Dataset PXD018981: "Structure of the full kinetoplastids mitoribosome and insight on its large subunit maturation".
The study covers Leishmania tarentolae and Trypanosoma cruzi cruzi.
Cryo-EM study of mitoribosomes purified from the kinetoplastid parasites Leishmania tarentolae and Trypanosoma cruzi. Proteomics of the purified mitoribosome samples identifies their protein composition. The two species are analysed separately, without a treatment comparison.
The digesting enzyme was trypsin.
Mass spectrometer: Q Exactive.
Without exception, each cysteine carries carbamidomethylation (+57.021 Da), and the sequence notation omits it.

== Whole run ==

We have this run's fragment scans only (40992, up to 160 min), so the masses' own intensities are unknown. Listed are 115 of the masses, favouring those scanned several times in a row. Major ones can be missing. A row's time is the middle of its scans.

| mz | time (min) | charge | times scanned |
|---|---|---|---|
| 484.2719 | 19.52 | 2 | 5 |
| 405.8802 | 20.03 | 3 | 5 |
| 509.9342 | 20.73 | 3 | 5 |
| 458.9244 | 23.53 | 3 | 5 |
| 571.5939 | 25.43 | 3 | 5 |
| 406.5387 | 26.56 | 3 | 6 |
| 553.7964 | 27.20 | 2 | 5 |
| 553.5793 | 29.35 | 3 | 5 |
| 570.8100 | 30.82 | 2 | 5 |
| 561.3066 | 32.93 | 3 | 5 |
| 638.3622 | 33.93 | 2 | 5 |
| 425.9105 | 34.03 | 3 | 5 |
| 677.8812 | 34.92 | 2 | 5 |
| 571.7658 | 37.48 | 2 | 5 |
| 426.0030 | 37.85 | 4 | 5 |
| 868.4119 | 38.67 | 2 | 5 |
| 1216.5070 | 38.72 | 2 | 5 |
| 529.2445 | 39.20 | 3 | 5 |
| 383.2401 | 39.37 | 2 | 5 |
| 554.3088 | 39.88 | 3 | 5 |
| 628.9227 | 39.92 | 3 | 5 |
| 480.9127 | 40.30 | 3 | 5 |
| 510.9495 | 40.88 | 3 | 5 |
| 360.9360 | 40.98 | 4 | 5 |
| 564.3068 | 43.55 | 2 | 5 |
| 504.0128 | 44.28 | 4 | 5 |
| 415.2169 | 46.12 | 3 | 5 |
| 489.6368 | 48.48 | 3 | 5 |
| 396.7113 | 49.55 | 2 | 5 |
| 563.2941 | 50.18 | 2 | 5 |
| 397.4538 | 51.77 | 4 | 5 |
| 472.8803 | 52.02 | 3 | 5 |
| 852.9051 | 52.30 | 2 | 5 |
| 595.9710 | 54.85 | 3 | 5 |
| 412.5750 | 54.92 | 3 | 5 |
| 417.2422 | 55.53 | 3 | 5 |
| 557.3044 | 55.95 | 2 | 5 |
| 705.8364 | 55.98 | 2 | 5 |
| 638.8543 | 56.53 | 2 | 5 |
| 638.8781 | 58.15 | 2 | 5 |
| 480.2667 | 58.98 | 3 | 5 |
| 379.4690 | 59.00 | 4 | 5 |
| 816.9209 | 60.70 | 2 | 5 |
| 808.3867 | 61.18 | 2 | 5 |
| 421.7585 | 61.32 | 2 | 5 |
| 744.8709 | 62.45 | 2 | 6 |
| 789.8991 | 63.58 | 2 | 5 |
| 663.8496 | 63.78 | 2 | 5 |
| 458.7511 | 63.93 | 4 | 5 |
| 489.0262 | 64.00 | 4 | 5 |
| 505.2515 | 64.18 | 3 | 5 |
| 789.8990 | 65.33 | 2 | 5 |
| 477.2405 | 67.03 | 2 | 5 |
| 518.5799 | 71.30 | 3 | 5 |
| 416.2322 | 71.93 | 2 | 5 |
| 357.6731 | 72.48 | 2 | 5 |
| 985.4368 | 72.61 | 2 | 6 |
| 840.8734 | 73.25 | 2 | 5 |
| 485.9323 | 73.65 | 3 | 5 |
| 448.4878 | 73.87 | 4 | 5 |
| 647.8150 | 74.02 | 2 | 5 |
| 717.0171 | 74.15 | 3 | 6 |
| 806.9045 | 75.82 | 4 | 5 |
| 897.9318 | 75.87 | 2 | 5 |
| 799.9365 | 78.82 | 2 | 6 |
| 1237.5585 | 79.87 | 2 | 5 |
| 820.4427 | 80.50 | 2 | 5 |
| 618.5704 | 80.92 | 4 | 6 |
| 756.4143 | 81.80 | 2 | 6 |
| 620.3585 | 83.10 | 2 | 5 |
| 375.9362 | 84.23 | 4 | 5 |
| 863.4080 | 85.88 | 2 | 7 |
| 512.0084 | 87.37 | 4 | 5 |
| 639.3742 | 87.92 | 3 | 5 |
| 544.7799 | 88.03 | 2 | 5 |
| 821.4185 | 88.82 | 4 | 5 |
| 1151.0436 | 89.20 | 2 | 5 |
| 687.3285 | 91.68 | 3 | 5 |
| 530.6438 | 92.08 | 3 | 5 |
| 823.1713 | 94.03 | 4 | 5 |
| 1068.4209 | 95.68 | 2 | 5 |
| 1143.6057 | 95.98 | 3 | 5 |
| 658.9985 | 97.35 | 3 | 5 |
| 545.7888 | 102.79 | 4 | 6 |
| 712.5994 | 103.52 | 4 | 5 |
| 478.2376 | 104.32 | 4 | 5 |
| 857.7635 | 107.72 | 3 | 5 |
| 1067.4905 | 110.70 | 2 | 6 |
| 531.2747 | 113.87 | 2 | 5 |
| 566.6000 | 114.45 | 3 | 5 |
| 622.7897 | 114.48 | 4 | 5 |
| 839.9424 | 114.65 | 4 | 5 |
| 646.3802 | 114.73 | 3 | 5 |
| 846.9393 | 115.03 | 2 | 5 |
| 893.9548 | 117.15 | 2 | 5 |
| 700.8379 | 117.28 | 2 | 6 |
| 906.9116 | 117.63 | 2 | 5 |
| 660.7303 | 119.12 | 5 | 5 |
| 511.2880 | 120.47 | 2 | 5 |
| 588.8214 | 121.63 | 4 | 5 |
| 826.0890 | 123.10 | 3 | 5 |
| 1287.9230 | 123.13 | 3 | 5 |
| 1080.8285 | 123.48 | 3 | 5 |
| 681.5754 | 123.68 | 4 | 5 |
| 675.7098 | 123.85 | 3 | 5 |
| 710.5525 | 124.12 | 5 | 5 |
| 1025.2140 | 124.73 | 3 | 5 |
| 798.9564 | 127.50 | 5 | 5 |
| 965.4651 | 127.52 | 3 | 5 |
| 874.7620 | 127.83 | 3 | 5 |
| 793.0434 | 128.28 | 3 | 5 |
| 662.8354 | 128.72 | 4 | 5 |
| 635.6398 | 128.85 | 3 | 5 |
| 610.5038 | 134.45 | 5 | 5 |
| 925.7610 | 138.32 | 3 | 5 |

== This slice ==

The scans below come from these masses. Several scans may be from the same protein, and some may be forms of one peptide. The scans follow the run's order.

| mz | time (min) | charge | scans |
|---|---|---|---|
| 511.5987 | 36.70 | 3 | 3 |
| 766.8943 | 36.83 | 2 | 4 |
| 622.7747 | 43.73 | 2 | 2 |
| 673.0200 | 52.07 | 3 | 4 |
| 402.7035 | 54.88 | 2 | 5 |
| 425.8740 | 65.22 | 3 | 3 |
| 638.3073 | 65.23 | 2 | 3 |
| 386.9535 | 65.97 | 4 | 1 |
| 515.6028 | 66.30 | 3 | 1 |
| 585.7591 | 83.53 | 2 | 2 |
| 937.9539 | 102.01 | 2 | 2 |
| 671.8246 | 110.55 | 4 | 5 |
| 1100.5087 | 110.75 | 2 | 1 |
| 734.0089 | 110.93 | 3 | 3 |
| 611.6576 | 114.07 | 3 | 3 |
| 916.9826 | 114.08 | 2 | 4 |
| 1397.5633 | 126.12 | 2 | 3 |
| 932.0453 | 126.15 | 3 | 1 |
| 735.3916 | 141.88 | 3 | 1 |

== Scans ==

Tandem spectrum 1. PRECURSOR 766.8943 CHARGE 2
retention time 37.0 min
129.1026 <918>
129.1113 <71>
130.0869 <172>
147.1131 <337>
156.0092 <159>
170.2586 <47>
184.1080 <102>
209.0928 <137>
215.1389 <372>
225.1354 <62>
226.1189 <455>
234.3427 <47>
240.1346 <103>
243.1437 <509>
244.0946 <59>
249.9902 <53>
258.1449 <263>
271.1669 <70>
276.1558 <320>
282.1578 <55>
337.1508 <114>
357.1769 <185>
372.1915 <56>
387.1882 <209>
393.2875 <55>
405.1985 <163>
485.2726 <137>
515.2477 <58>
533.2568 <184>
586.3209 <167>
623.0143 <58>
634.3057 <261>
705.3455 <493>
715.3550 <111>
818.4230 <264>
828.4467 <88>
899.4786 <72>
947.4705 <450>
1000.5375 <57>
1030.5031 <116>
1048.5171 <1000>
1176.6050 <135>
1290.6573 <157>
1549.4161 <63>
Sequence: LENKTEIATQEEK
Assignment confidence: 0.99
Other possibilities: nothing close
Source protein: Enoyl-CoA hydratase/isomerase domain-containing protein (LtaPh_3633800, A0A640KUU3)
Fragment assignments: 129.1026 is y1-H2O | 130.0869 is y1-NH3 | 147.1131 is y1 | 215.1389 is a2 | 243.1437 is internal-NK | 244.0946 is internal-EN | 258.1449 is y2-H2O | 276.1558 is y2 | 357.1769 is b3 | 387.1882 is y3-H2O | 405.1985 is y3 | 485.2726 is b4 | 515.2477 is y4-H2O | 533.2568 is y4 | 586.3209 is b5 | 634.3057 is y5 | 705.3455 is y6 | 818.4230 is y7 | 828.4467 is b7 | 899.4786 is b8 | 947.4705 is y8 | 1000.5375 is b9 | 1030.5031 is y9-H2O | 1048.5171 is y9 | 1176.6050 is y10 | 1290.6573 is y11

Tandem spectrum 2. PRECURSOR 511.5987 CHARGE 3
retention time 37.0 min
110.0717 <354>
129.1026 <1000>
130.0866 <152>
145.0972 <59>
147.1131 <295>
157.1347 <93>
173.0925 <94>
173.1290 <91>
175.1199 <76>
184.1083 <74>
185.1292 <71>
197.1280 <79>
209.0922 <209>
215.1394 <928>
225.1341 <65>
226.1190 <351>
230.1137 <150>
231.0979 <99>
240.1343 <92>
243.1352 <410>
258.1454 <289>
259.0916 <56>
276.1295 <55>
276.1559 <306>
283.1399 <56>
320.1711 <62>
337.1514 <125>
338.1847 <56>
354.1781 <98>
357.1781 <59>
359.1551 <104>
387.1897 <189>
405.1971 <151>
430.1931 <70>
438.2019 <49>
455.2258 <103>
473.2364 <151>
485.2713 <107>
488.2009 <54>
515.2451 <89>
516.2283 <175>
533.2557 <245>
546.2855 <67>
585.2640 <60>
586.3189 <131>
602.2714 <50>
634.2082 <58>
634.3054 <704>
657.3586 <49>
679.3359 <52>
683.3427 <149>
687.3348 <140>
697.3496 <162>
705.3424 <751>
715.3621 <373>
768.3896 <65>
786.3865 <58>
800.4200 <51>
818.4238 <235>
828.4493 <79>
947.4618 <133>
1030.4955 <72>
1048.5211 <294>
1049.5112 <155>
Same neutral mass as scan 1, at another charge and at about the same time. The peaks in common include that scan's y2, y3, y4, y5, y6, y7, y8 and y9.
Sequence: LENKTEIATQEEK
Assignment confidence: 0.99
Other possibilities: nothing close
Source protein: Enoyl-CoA hydratase/isomerase domain-containing protein (LtaPh_3633800, A0A640KUU3)
Fragment assignments: 129.1026 is y1-H2O | 130.0866 is y1-NH3 | 145.0972 is internal-AT-CO | 147.1131 is y1 | 157.1347 is internal-IA-CO | 173.0925 is internal-AT | 185.1292 is internal-IA | 215.1394 is a2 | 230.1137 is internal-TQ | 231.0979 is internal-TE | 243.1352 is b2 | 258.1454 is y2-H2O | 259.0916 is internal-EE | 276.1559 is y2 | 357.1781 is b3 | 359.1551 is internal-TQE | 387.1897 is y3-H2O | 405.1971 is y3 | 430.1931 is internal-ATQE | 473.2364 is internal-ENKT | 485.2713 is b4 | 488.2009 is internal-TQEE | 515.2451 is y4-H2O | 516.2283 is y4-NH3 | 533.2557 is y4 | 586.3189 is b5 | 634.3054 is y5 | 687.3348 is y6-H2O | 697.3496 is b6-H2O | 705.3424 is y6 | 715.3621 is b6 | 800.4200 is y7-H2O | 818.4238 is y7 | 828.4493 is b7 | 947.4618 is y8 | 1030.4955 is y9-H2O | 1048.5211 is y9

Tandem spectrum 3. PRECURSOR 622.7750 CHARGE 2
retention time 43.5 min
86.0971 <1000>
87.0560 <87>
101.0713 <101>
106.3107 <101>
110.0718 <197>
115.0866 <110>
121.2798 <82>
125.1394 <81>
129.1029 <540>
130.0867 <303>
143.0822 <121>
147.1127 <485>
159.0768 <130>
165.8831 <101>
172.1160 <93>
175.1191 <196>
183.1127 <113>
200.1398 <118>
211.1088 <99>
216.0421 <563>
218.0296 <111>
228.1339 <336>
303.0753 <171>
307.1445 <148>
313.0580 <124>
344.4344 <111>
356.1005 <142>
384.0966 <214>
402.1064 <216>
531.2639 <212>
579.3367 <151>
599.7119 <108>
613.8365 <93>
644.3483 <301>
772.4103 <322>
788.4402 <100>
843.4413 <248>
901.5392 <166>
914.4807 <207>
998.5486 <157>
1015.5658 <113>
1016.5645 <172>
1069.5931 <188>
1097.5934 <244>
Sequence: not identified

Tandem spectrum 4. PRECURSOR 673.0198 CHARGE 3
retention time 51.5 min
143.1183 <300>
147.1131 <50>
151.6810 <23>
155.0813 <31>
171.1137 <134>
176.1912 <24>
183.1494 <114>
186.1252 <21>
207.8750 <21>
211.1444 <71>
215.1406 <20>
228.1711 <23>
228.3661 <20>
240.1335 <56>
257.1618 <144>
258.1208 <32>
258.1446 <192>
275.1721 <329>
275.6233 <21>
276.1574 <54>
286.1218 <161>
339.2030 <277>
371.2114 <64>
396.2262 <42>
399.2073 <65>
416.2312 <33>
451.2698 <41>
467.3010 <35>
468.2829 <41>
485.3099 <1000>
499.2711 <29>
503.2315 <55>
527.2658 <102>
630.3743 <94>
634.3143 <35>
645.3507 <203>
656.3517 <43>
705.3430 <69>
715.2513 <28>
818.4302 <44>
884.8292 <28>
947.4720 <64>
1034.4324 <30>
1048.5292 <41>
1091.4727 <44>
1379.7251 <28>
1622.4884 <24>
Compared with scan 2, this peptide measures about 484.26 Da heavier. Shared peaks include scan 2's y1, y2, y5, y6, y7, y8 and y9.
Sequence: AVEGKLENKTEIATQEEK
Assignment confidence: 0.90
Other possibilities: nothing close
Source protein: Enoyl-CoA hydratase/isomerase domain-containing protein (LtaPh_3633800, A0A640KUU3)
Fragment assignments: 143.1183 is a2 | 147.1131 is y1 | 171.1137 is b2 | 258.1446 is y2-H2O | 276.1574 is y2 | 634.3143 is y5 | 705.3430 is y6 | 818.4302 is y7 | 947.4720 is y8 | 1048.5292 is y9

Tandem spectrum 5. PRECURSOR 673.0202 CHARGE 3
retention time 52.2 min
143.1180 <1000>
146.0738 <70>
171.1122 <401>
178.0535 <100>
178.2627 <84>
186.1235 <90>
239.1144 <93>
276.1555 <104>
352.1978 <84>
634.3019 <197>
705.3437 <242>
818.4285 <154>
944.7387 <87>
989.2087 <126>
Same precursor as scan 4. Shared peaks include scan 4's b2, y2, y5, y6 and y7.
Sequence: AVEGKLENKTEIATQEEK
Assignment confidence: 0.90
Other possibilities: nothing close
Source protein: Enoyl-CoA hydratase/isomerase domain-containing protein (LtaPh_3633800, A0A640KUU3)
Fragment assignments: 143.1180 is a2 | 171.1122 is b2 | 186.1235 is internal-GK | 276.1555 is y2 | 634.3019 is y5 | 705.3437 is y6 | 818.4285 is y7

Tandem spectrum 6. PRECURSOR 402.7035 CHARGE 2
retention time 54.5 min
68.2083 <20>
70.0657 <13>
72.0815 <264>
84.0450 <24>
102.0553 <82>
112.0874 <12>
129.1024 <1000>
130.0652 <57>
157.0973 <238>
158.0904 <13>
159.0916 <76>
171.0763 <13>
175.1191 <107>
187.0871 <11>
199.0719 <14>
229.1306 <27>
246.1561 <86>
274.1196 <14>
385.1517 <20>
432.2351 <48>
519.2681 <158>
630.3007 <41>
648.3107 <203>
Sequence: GVESWAR
Assignment confidence: 0.99
Other possibilities: nothing close
Source protein: Enoyl-CoA hydratase/isomerase domain-containing protein (LtaPh_3633800, A0A640KUU3)
Fragment assignments: 72.0815 is imm V | 84.0450 is imm E-H2O | 102.0553 is imm E | 112.0874 is imm R-NH3 | 129.1024 is a2 | 157.0973 is b2 | 158.0904 is y1-NH3 | 159.0916 is imm W | 175.1191 is y1 | 229.1306 is y2-NH3 | 246.1561 is y2 | 274.1196 is internal-SW | 432.2351 is y3 | 519.2681 is y4 | 648.3107 is y5

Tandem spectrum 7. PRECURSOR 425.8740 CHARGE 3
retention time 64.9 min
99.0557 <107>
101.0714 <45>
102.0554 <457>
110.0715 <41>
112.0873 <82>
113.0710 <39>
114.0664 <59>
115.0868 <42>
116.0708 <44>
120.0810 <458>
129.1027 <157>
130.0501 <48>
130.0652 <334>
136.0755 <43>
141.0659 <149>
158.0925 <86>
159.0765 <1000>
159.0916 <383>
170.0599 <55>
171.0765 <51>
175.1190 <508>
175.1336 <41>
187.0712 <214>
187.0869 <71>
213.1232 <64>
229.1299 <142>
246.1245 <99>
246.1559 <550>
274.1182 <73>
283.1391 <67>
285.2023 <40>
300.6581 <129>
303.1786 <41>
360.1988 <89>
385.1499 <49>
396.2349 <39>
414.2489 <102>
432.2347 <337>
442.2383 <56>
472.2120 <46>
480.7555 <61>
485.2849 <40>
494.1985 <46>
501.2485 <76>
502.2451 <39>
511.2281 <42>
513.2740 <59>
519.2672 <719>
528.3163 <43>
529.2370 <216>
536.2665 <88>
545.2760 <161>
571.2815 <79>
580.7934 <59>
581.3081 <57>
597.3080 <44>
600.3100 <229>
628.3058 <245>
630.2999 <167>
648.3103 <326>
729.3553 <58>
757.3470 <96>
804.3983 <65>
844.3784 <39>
Compared with scan 6, this peptide measures about 471.21 Da heavier. Shared peaks include scan 6's y1, y2, y3, y4 and y5. Moved by the same mass: scan 6's b2 to 628.3058 (b6 here).
Sequence: DAERGVESWAR
Assignment confidence: 0.99
Other possibilities: nothing close
Source protein: Enoyl-CoA hydratase/isomerase domain-containing protein (LtaPh_3633800, A0A640KUU3)
Fragment assignments: 102.0554 is imm E | 112.0873 is imm R-NH3 | 158.0925 is y1-NH3 | 159.0765 is a2 | 159.0916 is imm W | 175.1190 is y1 | 187.0712 is b2 | 229.1299 is y2-NH3 | 246.1245 is internal-SW-CO | 246.1559 is y2 | 274.1182 is internal-SW | 432.2347 is y3 | 442.2383 is internal-ERGV | 472.2120 is b4 | 480.7555 is y8(2+) | 502.2451 is y4-NH3 | 511.2281 is b5-H2O | 519.2672 is y4 | 529.2370 is b5 | 536.2665 is y9-H2O(2+) | 545.2760 is y9(2+) | 580.7934 is y10(2+) | 600.3100 is a6 | 628.3058 is b6 | 630.2999 is y5-H2O | 648.3103 is y5 | 729.3553 is a7 | 757.3470 is b7 | 804.3983 is y7 | 844.3784 is b8

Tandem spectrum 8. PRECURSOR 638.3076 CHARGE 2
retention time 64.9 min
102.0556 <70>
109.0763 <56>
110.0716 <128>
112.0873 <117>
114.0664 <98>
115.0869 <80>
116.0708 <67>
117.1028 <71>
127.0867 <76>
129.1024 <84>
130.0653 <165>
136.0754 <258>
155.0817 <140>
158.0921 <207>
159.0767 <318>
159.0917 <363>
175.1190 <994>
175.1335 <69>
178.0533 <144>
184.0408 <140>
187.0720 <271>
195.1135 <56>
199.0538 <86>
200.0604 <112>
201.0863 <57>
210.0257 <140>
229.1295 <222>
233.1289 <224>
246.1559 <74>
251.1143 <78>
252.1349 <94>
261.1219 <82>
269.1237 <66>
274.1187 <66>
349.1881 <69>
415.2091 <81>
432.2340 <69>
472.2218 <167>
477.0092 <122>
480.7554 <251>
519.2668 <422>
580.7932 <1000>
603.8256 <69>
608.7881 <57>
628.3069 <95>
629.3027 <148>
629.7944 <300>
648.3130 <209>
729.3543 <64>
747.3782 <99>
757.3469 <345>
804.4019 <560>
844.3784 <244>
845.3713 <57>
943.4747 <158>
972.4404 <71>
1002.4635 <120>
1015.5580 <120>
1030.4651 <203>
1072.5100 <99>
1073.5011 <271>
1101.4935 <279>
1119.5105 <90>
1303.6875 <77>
Same neutral mass as scan 7, at another charge and at about the same time. The peaks in common include scan 7's y1, y2, y3, y4, y5, y7, y8(2+) and y10(2+).
Sequence: DAERGVESWAR
Assignment confidence: 0.99
Other possibilities: nothing close
Source protein: Enoyl-CoA hydratase/isomerase domain-containing protein (LtaPh_3633800, A0A640KUU3)
Fragment assignments: 102.0556 is imm E | 112.0873 is imm R-NH3 | 158.0921 is y1-NH3 | 159.0767 is a2 | 159.0917 is imm W | 175.1190 is y1 | 187.0720 is b2 | 201.0863 is internal-AE | 229.1295 is y2-NH3 | 246.1559 is y2 | 274.1187 is internal-SW | 415.2091 is y3-NH3 | 432.2340 is y3 | 472.2218 is b4 | 480.7554 is y8(2+) | 519.2668 is y4 | 580.7932 is y10(2+) | 628.3069 is b6 | 629.3027 is p-H2O(2+) | 629.7944 is p-NH3(2+) | 648.3130 is y5 | 729.3543 is a7 | 747.3782 is y6 | 757.3469 is b7 | 804.4019 is y7 | 844.3784 is b8 | 943.4747 is y8-NH3 | 1002.4635 is a9 | 1030.4651 is b9 | 1072.5100 is y9-NH3 | 1073.5011 is a10 | 1101.4935 is b10

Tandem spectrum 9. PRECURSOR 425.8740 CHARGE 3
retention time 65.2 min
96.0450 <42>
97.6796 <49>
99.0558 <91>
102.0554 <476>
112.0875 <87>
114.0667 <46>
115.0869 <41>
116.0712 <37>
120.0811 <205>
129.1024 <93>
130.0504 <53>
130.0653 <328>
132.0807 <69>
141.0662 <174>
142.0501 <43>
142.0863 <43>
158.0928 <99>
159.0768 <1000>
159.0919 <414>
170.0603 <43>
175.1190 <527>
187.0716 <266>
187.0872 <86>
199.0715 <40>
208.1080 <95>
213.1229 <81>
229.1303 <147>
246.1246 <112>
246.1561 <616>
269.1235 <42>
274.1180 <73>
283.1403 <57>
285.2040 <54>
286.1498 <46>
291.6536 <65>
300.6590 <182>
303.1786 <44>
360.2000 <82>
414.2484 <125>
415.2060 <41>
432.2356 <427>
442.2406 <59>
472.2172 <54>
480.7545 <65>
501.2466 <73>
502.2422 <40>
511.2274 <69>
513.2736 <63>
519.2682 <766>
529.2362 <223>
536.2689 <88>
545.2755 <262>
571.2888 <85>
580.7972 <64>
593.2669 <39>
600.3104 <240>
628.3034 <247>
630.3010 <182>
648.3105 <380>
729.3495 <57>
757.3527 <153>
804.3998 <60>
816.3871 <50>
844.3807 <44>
The same precursor as scan 7 and at about the same time. The peaks in common include scan 7's y2, y3, y4, y5, y7, y8(2+), y9(2+) and y10(2+).
Sequence: DAERGVESWAR
Assignment confidence: 0.99
Other possibilities: nothing close
Source protein: Enoyl-CoA hydratase/isomerase domain-containing protein (LtaPh_3633800, A0A640KUU3)
Fragment assignments: 102.0554 is imm E | 112.0875 is imm R-NH3 | 158.0928 is y1-NH3 | 159.0768 is a2 | 159.0919 is imm W | 175.1190 is y1 | 187.0716 is b2 | 208.1080 is y3-NH3(2+) | 229.1303 is y2-NH3 | 246.1246 is internal-SW-CO | 246.1561 is y2 | 274.1180 is internal-SW | 286.1498 is internal-ER | 415.2060 is y3-NH3 | 432.2356 is y3 | 442.2406 is internal-ERGV | 472.2172 is b4 | 480.7545 is y8(2+) | 502.2422 is y4-NH3 | 511.2274 is b5-H2O | 519.2682 is y4 | 529.2362 is b5 | 536.2689 is y9-H2O(2+) | 545.2755 is y9(2+) | 580.7972 is y10(2+) | 600.3104 is a6 | 628.3034 is b6 | 630.3010 is y5-H2O | 648.3105 is y5 | 729.3495 is a7 | 757.3527 is b7 | 804.3998 is y7 | 816.3871 is a8 | 844.3807 is b8

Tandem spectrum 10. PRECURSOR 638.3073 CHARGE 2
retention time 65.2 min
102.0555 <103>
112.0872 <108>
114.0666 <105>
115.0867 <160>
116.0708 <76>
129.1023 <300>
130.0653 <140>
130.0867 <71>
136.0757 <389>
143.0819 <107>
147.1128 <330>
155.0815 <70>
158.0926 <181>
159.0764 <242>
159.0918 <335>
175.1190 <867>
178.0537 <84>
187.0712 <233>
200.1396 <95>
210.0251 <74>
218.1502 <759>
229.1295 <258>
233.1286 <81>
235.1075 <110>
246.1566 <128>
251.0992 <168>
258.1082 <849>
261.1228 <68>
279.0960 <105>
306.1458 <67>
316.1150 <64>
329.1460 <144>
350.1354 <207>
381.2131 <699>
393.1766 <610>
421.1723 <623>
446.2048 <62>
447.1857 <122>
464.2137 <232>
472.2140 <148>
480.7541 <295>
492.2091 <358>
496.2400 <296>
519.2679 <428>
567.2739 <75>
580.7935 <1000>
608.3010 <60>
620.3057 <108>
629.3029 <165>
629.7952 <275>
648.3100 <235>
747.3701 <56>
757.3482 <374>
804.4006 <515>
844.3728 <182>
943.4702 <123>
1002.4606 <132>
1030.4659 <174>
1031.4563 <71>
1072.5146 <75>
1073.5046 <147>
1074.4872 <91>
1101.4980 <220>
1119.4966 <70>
The same neutral mass as scan 7, in a different charge state and at about the same time. Recurring here: that scan's b8, y1, y2, y4, y5, y7, y8(2+) and y10(2+).
Sequence: DAERGVESWAR
Assignment confidence: 0.99
Other possibilities: nothing close
Source protein: Enoyl-CoA hydratase/isomerase domain-containing protein (LtaPh_3633800, A0A640KUU3)
Fragment assignments: 102.0555 is imm E | 112.0872 is imm R-NH3 | 158.0926 is y1-NH3 | 159.0764 is a2 | 159.0918 is imm W | 175.1190 is y1 | 187.0712 is b2 | 229.1295 is y2-NH3 | 246.1566 is y2 | 306.1458 is b6-NH3(2+) | 316.1150 is b3 | 472.2140 is b4 | 480.7541 is y8(2+) | 519.2679 is y4 | 580.7935 is y10(2+) | 629.3029 is p-H2O(2+) | 629.7952 is p-NH3(2+) | 648.3100 is y5 | 757.3482 is b7 | 804.4006 is y7 | 844.3728 is b8 | 943.4702 is y8-NH3 | 1002.4606 is a9 | 1030.4659 is b9 | 1072.5146 is y9-NH3 | 1073.5046 is a10 | 1101.4980 is b10

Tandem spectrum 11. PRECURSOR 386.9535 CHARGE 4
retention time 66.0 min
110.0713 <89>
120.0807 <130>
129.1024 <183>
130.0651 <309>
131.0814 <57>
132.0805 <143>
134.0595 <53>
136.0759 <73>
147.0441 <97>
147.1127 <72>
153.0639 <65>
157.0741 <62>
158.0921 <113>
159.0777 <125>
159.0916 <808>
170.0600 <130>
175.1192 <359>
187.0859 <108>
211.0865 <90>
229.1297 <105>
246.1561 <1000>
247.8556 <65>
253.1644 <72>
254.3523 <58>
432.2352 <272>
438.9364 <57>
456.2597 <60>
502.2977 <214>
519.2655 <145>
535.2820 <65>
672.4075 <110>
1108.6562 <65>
Against scan 8, this peptide measures about 269.18 Da heavier. Recurring here: that scan's y1, y2, y3 and y4. Moved by the same mass: that scan's b2 to 456.2597 (b4 here).
Sequence: LRDAERGVESWAR
Assignment confidence: 0.90
Other possibilities: nothing close
Source protein: Enoyl-CoA hydratase/isomerase domain-containing protein (LtaPh_3633800, A0A640KUU3)
Fragment assignments: 158.0921 is y1-NH3 | 159.0916 is imm W | 175.1192 is y1 | 229.1297 is y2-NH3 | 246.1561 is y2 | 253.1644 is b2-NH3 | 432.2352 is y3 | 456.2597 is b4 | 519.2655 is y4

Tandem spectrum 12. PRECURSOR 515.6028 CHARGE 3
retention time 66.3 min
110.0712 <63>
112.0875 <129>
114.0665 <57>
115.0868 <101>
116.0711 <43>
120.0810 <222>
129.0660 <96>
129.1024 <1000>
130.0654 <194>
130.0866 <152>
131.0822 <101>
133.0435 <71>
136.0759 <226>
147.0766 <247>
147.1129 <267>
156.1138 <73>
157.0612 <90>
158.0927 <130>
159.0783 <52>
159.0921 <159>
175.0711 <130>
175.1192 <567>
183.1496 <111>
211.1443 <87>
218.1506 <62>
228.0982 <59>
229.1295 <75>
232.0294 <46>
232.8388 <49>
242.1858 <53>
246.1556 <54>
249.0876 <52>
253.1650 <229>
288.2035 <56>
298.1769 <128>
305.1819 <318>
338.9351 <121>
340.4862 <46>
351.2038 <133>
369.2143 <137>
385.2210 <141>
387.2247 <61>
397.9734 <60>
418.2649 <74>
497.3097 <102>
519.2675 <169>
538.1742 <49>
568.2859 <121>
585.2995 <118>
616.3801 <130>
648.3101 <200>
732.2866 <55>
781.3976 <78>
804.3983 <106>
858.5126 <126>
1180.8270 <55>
The same neutral mass as scan 11, in a different charge state and at about the same time. Recurring here: scan 11's y1, y2 and y4.
Sequence: LRDAERGVESWAR
Assignment confidence: 0.99
Other possibilities: nothing close
Source protein: Enoyl-CoA hydratase/isomerase domain-containing protein (LtaPh_3633800, A0A640KUU3)
Fragment assignments: 112.0875 is imm R-NH3 | 158.0927 is y1-NH3 | 159.0921 is imm W | 175.1192 is y1 | 229.1295 is y2-NH3 | 246.1556 is y2 | 253.1650 is b2-NH3 | 385.2210 is b3 | 519.2675 is y4 | 585.2995 is b5 | 648.3101 is y5 | 781.3976 is b7-NH3 | 804.3983 is y7

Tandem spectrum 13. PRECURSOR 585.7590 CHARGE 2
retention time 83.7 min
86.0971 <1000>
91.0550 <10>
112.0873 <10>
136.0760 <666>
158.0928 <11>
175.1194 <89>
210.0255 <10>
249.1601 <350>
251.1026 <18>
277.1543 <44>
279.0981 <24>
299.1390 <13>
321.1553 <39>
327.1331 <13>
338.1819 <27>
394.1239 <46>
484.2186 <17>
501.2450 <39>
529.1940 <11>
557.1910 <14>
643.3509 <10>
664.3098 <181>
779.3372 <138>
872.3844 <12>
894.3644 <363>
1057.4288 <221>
Sequence: IYDDYYYR
Assignment confidence: 0.99
Other possibilities: nothing close
Source protein: Enoyl-CoA hydratase/isomerase domain-containing protein (LtaPh_3633800, A0A640KUU3)
Fragment assignments: 86.0971 is imm L/I | 112.0873 is imm R-NH3 | 136.0760 is imm Y | 158.0928 is y1-NH3 | 175.1194 is y1 | 249.1601 is a2 | 251.1026 is internal-YD-CO | 277.1543 is b2 | 279.0981 is internal-YD | 299.1390 is internal-YY-CO | 321.1553 is y2-NH3 | 327.1331 is internal-YY | 338.1819 is y2 | 394.1239 is internal-YDD | 484.2186 is y3-NH3 | 501.2450 is y3 | 557.1910 is internal-YDDY | 664.3098 is y4 | 779.3372 is y5 | 894.3644 is y6 | 1057.4288 is y7

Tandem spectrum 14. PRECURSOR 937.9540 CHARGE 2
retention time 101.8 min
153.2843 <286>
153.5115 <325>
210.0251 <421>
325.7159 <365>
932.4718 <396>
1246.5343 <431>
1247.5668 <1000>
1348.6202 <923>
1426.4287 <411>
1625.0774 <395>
Sequence: AAVDGITGEESN[Deamidated]ALLEER
Assignment confidence: 0.50
Other possibilities: another sequence or form 0.50
Source protein: Enoyl-CoA hydratase/isomerase domain-containing protein (LtaPh_3633800, A0A640KUU3), if the peptide is right
Fragment assignments: 932.4718 is y8 | 1247.5668 is y11 | 1348.6202 is y12

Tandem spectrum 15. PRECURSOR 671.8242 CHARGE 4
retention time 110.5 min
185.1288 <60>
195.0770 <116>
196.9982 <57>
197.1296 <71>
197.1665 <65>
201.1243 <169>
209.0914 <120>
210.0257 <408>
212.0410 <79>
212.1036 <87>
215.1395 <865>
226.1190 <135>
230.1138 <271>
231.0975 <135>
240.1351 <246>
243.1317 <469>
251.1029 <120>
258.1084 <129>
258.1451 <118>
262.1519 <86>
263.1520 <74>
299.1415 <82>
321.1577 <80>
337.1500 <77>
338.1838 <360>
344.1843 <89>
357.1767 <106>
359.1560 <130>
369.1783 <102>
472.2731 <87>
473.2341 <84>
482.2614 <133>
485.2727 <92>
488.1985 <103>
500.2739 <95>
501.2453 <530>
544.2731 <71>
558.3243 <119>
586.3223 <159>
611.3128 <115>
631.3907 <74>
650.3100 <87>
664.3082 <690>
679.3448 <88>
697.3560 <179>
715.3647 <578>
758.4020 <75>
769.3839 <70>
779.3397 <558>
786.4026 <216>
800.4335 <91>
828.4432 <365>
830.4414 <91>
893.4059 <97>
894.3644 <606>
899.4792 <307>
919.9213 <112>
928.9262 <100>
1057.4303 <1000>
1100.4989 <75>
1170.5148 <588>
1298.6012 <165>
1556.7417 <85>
Relative to scan 2, this peptide measures about 1151.49 Da heavier. Recurring here: that scan's b2, b3, b4, b5, b6 and b7. Shifted by that mass: scan 2's y1 to 1298.6012 (y9 here).
Sequence: LENKTEIATQEEKIYDDYYYR
Assignment confidence: 0.99
Other possibilities: nothing close
Source protein: Enoyl-CoA hydratase/isomerase domain-containing protein (LtaPh_3633800, A0A640KUU3)
Fragment assignments: 185.1288 is internal-IA | 212.1036 is internal-TQ-H2O | 215.1395 is a2 | 230.1138 is internal-TQ | 231.0975 is internal-TE | 240.1351 is internal-EK-H2O | 243.1317 is b2 | 258.1084 is internal-QE | 258.1451 is internal-EK | 321.1577 is y2-NH3 | 338.1838 is y2 | 344.1843 is internal-TEI | 357.1767 is b3 | 359.1560 is internal-TQE | 473.2341 is internal-ENKT | 485.2727 is b4 | 488.1985 is internal-TQEE | 500.2739 is internal-EEKI | 501.2453 is y3 | 558.3243 is a5 | 586.3223 is b5 | 664.3082 is y4 | 697.3560 is b6-H2O | 715.3647 is b6 | 779.3397 is y5 | 828.4432 is b7 | 893.4059 is y13(2+) | 894.3644 is y6 | 899.4792 is b8 | 919.9213 is y14-H2O(2+) | 928.9262 is y14(2+) | 1057.4303 is y7 | 1100.4989 is y17(2+) | 1170.5148 is y8 | 1298.6012 is y9

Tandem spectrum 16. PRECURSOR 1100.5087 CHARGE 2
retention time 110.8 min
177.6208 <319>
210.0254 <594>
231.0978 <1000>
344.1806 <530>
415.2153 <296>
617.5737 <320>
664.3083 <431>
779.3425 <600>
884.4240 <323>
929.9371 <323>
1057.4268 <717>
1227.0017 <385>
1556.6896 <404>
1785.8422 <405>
Relative to scan 15, this peptide measures about 484.26 Da lighter. Recurring here: scan 15's y4, y5 and y7. Shifted by that mass: that scan's b6 to 231.0978 (b2 here), b7 to 344.1806 (b3 here), b8 to 415.2153 (b4 here).
Sequence: TEIATQEEKIYDDYYYR
Assignment confidence: 0.90
Other possibilities: nothing close
Source protein: Enoyl-CoA hydratase/isomerase domain-containing protein (LtaPh_3633800, A0A640KUU3)
Fragment assignments: 231.0978 is b2 | 344.1806 is b3 | 415.2153 is b4 | 664.3083 is y4 | 779.3425 is y5 | 1057.4268 is y7 | 1556.6896 is y11

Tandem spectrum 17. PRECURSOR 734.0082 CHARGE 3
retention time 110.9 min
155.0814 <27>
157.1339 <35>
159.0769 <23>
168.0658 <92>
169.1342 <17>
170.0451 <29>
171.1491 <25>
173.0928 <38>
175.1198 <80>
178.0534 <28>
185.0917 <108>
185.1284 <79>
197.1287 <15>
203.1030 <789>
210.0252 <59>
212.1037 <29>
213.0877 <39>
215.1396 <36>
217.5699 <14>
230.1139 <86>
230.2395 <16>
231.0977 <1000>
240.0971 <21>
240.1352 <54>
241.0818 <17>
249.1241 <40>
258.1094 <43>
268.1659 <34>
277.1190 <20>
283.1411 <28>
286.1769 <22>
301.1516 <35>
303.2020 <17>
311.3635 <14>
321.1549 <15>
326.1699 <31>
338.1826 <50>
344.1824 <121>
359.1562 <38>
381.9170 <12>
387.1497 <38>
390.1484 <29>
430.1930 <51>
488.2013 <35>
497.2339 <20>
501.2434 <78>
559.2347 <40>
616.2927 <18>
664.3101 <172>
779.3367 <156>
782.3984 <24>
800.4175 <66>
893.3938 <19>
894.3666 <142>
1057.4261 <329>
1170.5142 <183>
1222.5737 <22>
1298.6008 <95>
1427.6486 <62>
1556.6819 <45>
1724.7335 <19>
The same neutral mass as scan 16, at another charge and at about the same time. Shared peaks include that scan's b2, b3, y4, y5, y7 and y11.
Sequence: TEIATQEEKIYDDYYYR
Assignment confidence: 0.99
Other possibilities: nothing close
Source protein: Enoyl-CoA hydratase/isomerase domain-containing protein (LtaPh_3633800, A0A640KUU3)
Fragment assignments: 155.0814 is internal-AT-H2O | 157.1339 is internal-IA-CO | 173.0928 is internal-AT | 175.1198 is y1 | 185.1284 is internal-IA | 203.1030 is a2 | 212.1037 is internal-TQ-H2O | 213.0877 is b2-H2O | 230.1139 is internal-TQ | 231.0977 is b2 | 240.0971 is internal-QE-H2O | 258.1094 is internal-QE | 268.1659 is internal-IAT-H2O | 283.1411 is internal-ATQ-H2O | 286.1769 is internal-IAT | 301.1516 is internal-ATQ | 321.1549 is y2-NH3 | 326.1699 is b3-H2O | 338.1826 is y2 | 344.1824 is b3 | 359.1562 is internal-TQE | 387.1497 is internal-QEE | 430.1930 is internal-ATQE | 488.2013 is internal-TQEE | 501.2434 is y3 | 664.3101 is y4 | 779.3367 is y5 | 893.3938 is y13(2+) | 894.3666 is y6 | 1057.4261 is y7 | 1170.5142 is y8 | 1298.6008 is y9 | 1427.6486 is y10 | 1556.6819 is y11

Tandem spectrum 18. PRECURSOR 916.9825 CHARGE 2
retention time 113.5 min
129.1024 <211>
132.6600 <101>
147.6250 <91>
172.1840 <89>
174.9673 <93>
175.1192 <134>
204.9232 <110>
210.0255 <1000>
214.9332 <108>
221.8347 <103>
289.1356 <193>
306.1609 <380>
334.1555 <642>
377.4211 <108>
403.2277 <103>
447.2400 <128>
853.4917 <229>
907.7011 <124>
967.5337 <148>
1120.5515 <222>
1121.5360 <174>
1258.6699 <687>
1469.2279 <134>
Sequence: WFIQPGHNPNPSGLLR
Assignment confidence: 0.90
Other possibilities: nothing close
Source protein: Enoyl-CoA hydratase/isomerase domain-containing protein (LtaPh_3633800, A0A640KUU3)
Fragment assignments: 175.1192 is y1 | 306.1609 is a2 | 334.1555 is b2 | 447.2400 is b3 | 853.4917 is y8 | 967.5337 is y9 | 1258.6699 is y12

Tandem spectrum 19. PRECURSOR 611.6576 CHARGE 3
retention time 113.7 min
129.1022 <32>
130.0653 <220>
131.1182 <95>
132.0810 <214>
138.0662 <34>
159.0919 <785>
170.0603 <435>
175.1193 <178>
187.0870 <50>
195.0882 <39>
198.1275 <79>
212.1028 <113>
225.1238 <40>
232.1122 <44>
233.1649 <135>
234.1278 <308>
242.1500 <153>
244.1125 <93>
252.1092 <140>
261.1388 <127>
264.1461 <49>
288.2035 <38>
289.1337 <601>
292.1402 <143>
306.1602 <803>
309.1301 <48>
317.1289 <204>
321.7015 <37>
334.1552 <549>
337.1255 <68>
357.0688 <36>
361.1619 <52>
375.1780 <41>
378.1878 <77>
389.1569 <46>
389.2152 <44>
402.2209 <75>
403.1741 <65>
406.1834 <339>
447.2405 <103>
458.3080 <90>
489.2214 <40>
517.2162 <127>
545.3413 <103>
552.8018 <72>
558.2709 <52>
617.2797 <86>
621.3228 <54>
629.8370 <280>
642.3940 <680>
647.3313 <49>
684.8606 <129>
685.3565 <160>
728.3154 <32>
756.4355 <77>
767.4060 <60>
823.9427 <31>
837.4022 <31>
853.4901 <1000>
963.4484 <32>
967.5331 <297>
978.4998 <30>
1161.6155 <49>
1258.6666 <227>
Same neutral mass as scan 18, in a different charge state and at about the same time. Recurring here: scan 18's b2, b3, y1, y8, y9 and y12.
Sequence: WFIQPGHNPNPSGLLR
Assignment confidence: 0.99
Other possibilities: nothing close
Source protein: Enoyl-CoA hydratase/isomerase domain-containing protein (LtaPh_3633800, A0A640KUU3)
Fragment assignments: 159.0919 is imm W | 175.1193 is y1 | 195.0882 is internal-GH | 212.1028 is internal-NP | 242.1500 is internal-IQ | 252.1092 is internal-HN | 288.2035 is y2 | 292.1402 is internal-PGH | 306.1602 is a2 | 309.1301 is internal-GHN | 321.7015 is y6(2+) | 334.1552 is b2 | 406.1834 is internal-PGHN | 447.2405 is b3 | 458.3080 is y4 | 545.3413 is y5 | 552.8018 is y10(2+) | 558.2709 is b4-NH3 | 617.2797 is internal-PGHNPN | 621.3228 is y12-NH3(2+) | 629.8370 is y12(2+) | 642.3940 is y6 | 684.8606 is y13-H2O(2+) | 685.3565 is y13-NH3(2+) | 756.4355 is y7 | 823.9427 is y15(2+) | 853.4901 is y8 | 963.4484 is b8-NH3 | 967.5331 is y9 | 1161.6155 is y11 | 1258.6666 is y12

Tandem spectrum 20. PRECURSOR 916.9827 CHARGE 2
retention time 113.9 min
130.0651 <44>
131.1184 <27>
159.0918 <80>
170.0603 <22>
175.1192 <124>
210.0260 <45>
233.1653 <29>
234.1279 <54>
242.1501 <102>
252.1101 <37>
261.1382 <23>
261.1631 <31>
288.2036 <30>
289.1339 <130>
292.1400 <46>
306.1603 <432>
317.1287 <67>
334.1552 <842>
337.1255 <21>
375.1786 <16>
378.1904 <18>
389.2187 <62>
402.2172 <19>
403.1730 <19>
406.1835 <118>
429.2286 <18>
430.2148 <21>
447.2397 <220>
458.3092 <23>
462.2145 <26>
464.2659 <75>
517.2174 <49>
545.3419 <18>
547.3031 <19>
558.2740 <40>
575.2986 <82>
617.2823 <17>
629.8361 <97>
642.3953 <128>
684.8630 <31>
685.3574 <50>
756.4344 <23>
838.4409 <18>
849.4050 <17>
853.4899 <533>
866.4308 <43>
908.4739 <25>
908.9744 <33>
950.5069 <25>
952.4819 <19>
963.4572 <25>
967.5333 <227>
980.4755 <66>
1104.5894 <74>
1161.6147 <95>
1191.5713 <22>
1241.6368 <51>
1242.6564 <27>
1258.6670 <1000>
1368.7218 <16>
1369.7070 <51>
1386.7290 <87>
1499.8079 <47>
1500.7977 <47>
The same neutral mass as scan 19, at another charge and at about the same time. The peaks in common include scan 19's y5, y6, y7, y8, y9, y11, y12 and y12(2+).
Sequence: WFIQPGHNPNPSGLLR
Assignment confidence: 0.99
Other possibilities: nothing close
Source protein: Enoyl-CoA hydratase/isomerase domain-containing protein (LtaPh_3633800, A0A640KUU3)
Fragment assignments: 159.0918 is imm W | 175.1192 is y1 | 242.1501 is internal-IQ | 252.1101 is internal-HN | 288.2036 is y2 | 292.1400 is internal-PGH | 306.1603 is a2 | 334.1552 is b2 | 389.2187 is internal-FIQ | 406.1835 is internal-PGHN | 429.2286 is b3-H2O | 447.2397 is b3 | 458.3092 is y4 | 545.3419 is y5 | 547.3031 is a4 | 558.2740 is b4-NH3 | 575.2986 is b4 | 617.2823 is internal-PGHNPN | 629.8361 is y12(2+) | 642.3953 is y6 | 684.8630 is y13-H2O(2+) | 685.3574 is y13-NH3(2+) | 756.4344 is y7 | 838.4409 is a7 | 849.4050 is b7-NH3 | 853.4899 is y8 | 866.4308 is b7 | 908.4739 is p-NH3(2+) | 908.9744 is p-NH3(2+) M+1 | 950.5069 is y9-NH3 | 952.4819 is a8 | 963.4572 is b8-NH3 | 967.5333 is y9 | 980.4755 is b8 | 1104.5894 is y10 | 1161.6147 is y11 | 1191.5713 is b10 | 1241.6368 is y12-NH3 | 1258.6670 is y12 | 1368.7218 is y13-H2O | 1369.7070 is y13-NH3 | 1386.7290 is y13 | 1499.8079 is y14

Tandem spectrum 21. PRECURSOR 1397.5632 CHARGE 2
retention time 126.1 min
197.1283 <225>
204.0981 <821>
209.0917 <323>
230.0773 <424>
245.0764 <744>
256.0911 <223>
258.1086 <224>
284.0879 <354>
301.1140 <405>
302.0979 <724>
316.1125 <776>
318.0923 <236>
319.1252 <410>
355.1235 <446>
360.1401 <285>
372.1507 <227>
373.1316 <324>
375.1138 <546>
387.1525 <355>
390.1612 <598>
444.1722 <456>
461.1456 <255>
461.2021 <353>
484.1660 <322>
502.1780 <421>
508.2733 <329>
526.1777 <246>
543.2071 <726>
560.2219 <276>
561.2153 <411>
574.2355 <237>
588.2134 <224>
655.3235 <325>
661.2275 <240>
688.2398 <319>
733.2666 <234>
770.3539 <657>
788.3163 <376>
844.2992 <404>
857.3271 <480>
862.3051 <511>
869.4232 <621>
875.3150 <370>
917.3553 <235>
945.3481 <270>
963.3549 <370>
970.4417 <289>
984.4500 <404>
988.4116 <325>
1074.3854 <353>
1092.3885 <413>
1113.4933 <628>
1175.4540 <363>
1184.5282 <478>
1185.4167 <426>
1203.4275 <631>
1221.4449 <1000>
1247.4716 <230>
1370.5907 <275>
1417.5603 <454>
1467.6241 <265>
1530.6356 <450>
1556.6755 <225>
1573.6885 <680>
Sequence: GSDDSVGDETEEPVLSEEDVDEAADNA
Assignment confidence: 0.99
Other possibilities: nothing close
Source protein: Enoyl-CoA hydratase/isomerase domain-containing protein (LtaPh_3633800, A0A640KUU3)
Fragment assignments: 197.1283 is internal-PV | 204.0981 is y2 | 230.0773 is internal-DN | 245.0764 is internal-DE | 258.1086 is internal-AAD | 301.1140 is y3-H2O | 302.0979 is y3-NH3 | 316.1125 is internal-DEA | 318.0923 is internal-SDD | 319.1252 is y3 | 360.1401 is internal-ETE | 372.1507 is y4-H2O | 373.1316 is y4-NH3 | 375.1138 is b4 | 387.1525 is internal-DEAA | 390.1612 is y4 | 444.1722 is y5-NH3 | 461.2021 is y5 | 543.2071 is b6-H2O | 561.2153 is b6 | 688.2398 is y7-NH3 | 733.2666 is b8 | 844.2992 is b9-H2O | 862.3051 is b9 | 945.3481 is b10-H2O | 963.3549 is b10 | 1074.3854 is b11-H2O | 1092.3885 is b11 | 1203.4275 is b12-H2O | 1221.4449 is b12 | 1247.4716 is y12-NH3 | 1417.5603 is b14 | 1530.6356 is b15 | 1556.6755 is y15-NH3 | 1573.6885 is y15

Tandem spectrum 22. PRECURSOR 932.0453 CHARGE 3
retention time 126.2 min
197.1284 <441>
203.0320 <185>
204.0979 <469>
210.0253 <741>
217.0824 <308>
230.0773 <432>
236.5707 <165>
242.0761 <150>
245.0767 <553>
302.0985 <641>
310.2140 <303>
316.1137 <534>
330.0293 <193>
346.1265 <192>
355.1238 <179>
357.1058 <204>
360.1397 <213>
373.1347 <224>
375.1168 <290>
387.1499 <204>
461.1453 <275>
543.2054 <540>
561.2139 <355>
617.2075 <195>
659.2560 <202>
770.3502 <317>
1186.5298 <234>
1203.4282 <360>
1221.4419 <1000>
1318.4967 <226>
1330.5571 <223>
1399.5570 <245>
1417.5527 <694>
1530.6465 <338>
The same neutral mass as scan 21, at another charge and at about the same time. Shared peaks include that scan's b4, b6, b12, b14, b15 and y2.
Sequence: GSDDSVGDETEEPVLSEEDVDEAADNA
Assignment confidence: 0.90
Other possibilities: nothing close
Source protein: Enoyl-CoA hydratase/isomerase domain-containing protein (LtaPh_3633800, A0A640KUU3)
Fragment assignments: 197.1284 is internal-PV | 204.0979 is y2 | 217.0824 is internal-SE | 230.0773 is internal-DN | 242.0761 is b3-H2O | 245.0767 is internal-DE | 302.0985 is y3-NH3 | 310.2140 is internal-PVL | 316.1137 is internal-DEA | 346.1265 is internal-DET | 357.1058 is b4-H2O | 360.1397 is internal-ETE | 373.1347 is y4-NH3 | 375.1168 is b4 | 387.1499 is internal-DEAA | 543.2054 is b6-H2O | 561.2139 is b6 | 1203.4282 is b12-H2O | 1221.4419 is b12 | 1318.4967 is b13 | 1399.5570 is b14-H2O | 1417.5527 is b14 | 1530.6465 is b15

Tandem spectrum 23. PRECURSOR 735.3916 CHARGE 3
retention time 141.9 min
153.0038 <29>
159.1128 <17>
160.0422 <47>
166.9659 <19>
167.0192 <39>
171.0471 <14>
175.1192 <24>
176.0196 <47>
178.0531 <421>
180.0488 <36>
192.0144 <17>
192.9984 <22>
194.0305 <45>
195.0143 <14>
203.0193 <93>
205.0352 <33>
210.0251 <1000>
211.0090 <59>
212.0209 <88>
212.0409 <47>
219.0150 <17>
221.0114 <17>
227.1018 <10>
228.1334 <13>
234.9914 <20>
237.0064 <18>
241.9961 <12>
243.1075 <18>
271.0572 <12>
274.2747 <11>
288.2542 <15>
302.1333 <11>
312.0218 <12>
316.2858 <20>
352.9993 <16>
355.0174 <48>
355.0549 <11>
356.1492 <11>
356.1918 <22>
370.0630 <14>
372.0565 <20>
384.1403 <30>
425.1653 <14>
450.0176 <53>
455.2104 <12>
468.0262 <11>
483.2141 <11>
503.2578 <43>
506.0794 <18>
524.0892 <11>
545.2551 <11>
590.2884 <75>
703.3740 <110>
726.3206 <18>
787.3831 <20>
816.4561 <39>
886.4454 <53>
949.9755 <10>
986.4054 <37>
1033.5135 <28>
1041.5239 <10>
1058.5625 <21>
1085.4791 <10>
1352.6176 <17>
Sequence: SVDKDLEVFLNQLLSGAAER
Assignment confidence: 0.90
Other possibilities: nothing close
Source protein: Enoyl-CoA hydratase/isomerase domain-containing protein (LtaPh_3633800, A0A640KUU3)
Fragment assignments: 159.1128 is a2 | 175.1192 is y1 | 302.1333 is b3 | 503.2578 is y5 | 545.2551 is b5 | 590.2884 is y6 | 703.3740 is y7 | 787.3831 is b7 | 816.4561 is y8 | 886.4454 is b8 | 1033.5135 is b9 | 1041.5239 is y10-NH3 | 1058.5625 is y10

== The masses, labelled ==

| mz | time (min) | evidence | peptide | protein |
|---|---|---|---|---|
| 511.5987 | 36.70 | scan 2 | LENKTEIATQEEK | Enoyl-CoA hydratase/isomerase domain-containing protein (A0A640KUU3) |
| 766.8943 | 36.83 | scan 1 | LENKTEIATQEEK | Enoyl-CoA hydratase/isomerase domain-containing protein (A0A640KUU3) |
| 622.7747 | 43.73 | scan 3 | no label | - |
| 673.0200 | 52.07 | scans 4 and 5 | AVEGKLENKTEIATQEEK | Enoyl-CoA hydratase/isomerase domain-containing protein (A0A640KUU3) |
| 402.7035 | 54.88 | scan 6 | GVESWAR | Enoyl-CoA hydratase/isomerase domain-containing protein (A0A640KUU3) |
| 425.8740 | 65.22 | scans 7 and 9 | DAERGVESWAR | Enoyl-CoA hydratase/isomerase domain-containing protein (A0A640KUU3) |
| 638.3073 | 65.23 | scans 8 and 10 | DAERGVESWAR | Enoyl-CoA hydratase/isomerase domain-containing protein (A0A640KUU3) |
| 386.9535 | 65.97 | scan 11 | LRDAERGVESWAR | Enoyl-CoA hydratase/isomerase domain-containing protein (A0A640KUU3) |
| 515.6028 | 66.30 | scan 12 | LRDAERGVESWAR | Enoyl-CoA hydratase/isomerase domain-containing protein (A0A640KUU3) |
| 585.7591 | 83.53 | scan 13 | IYDDYYYR | Enoyl-CoA hydratase/isomerase domain-containing protein (A0A640KUU3) |
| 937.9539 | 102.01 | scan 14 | AAVDGITGEESN[Deamidated]ALLEER (uncertain) | Enoyl-CoA hydratase/isomerase domain-containing protein (A0A640KUU3), if the peptide is right |
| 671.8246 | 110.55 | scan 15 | LENKTEIATQEEKIYDDYYYR | Enoyl-CoA hydratase/isomerase domain-containing protein (A0A640KUU3) |
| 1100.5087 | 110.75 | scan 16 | TEIATQEEKIYDDYYYR | Enoyl-CoA hydratase/isomerase domain-containing protein (A0A640KUU3) |
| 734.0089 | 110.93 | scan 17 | TEIATQEEKIYDDYYYR | Enoyl-CoA hydratase/isomerase domain-containing protein (A0A640KUU3) |
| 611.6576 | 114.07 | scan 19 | WFIQPGHNPNPSGLLR | Enoyl-CoA hydratase/isomerase domain-containing protein (A0A640KUU3) |
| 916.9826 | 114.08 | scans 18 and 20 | WFIQPGHNPNPSGLLR | Enoyl-CoA hydratase/isomerase domain-containing protein (A0A640KUU3) |
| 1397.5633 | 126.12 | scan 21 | GSDDSVGDETEEPVLSEEDVDEAADNA | Enoyl-CoA hydratase/isomerase domain-containing protein (A0A640KUU3) |
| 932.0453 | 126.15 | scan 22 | GSDDSVGDETEEPVLSEEDVDEAADNA | Enoyl-CoA hydratase/isomerase domain-containing protein (A0A640KUU3) |
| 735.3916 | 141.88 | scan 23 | SVDKDLEVFLNQLLSGAAER | Enoyl-CoA hydratase/isomerase domain-containing protein (A0A640KUU3) |

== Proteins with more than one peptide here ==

- Scans 1, 2, 4, 5, 6, 7, 8, 9, 10, 11, 12, 13, 15, 16, 17, 18, 19, 20, 21, 22 and 23: 11 peptides of Enoyl-CoA hydratase/isomerase domain-containing protein (LtaPh_3633800, A0A640KUU3). These scans cover residues 1054-1066, 1072-1113 and 1124-1170 of its 1170 residues. Scan 14 may belong here too.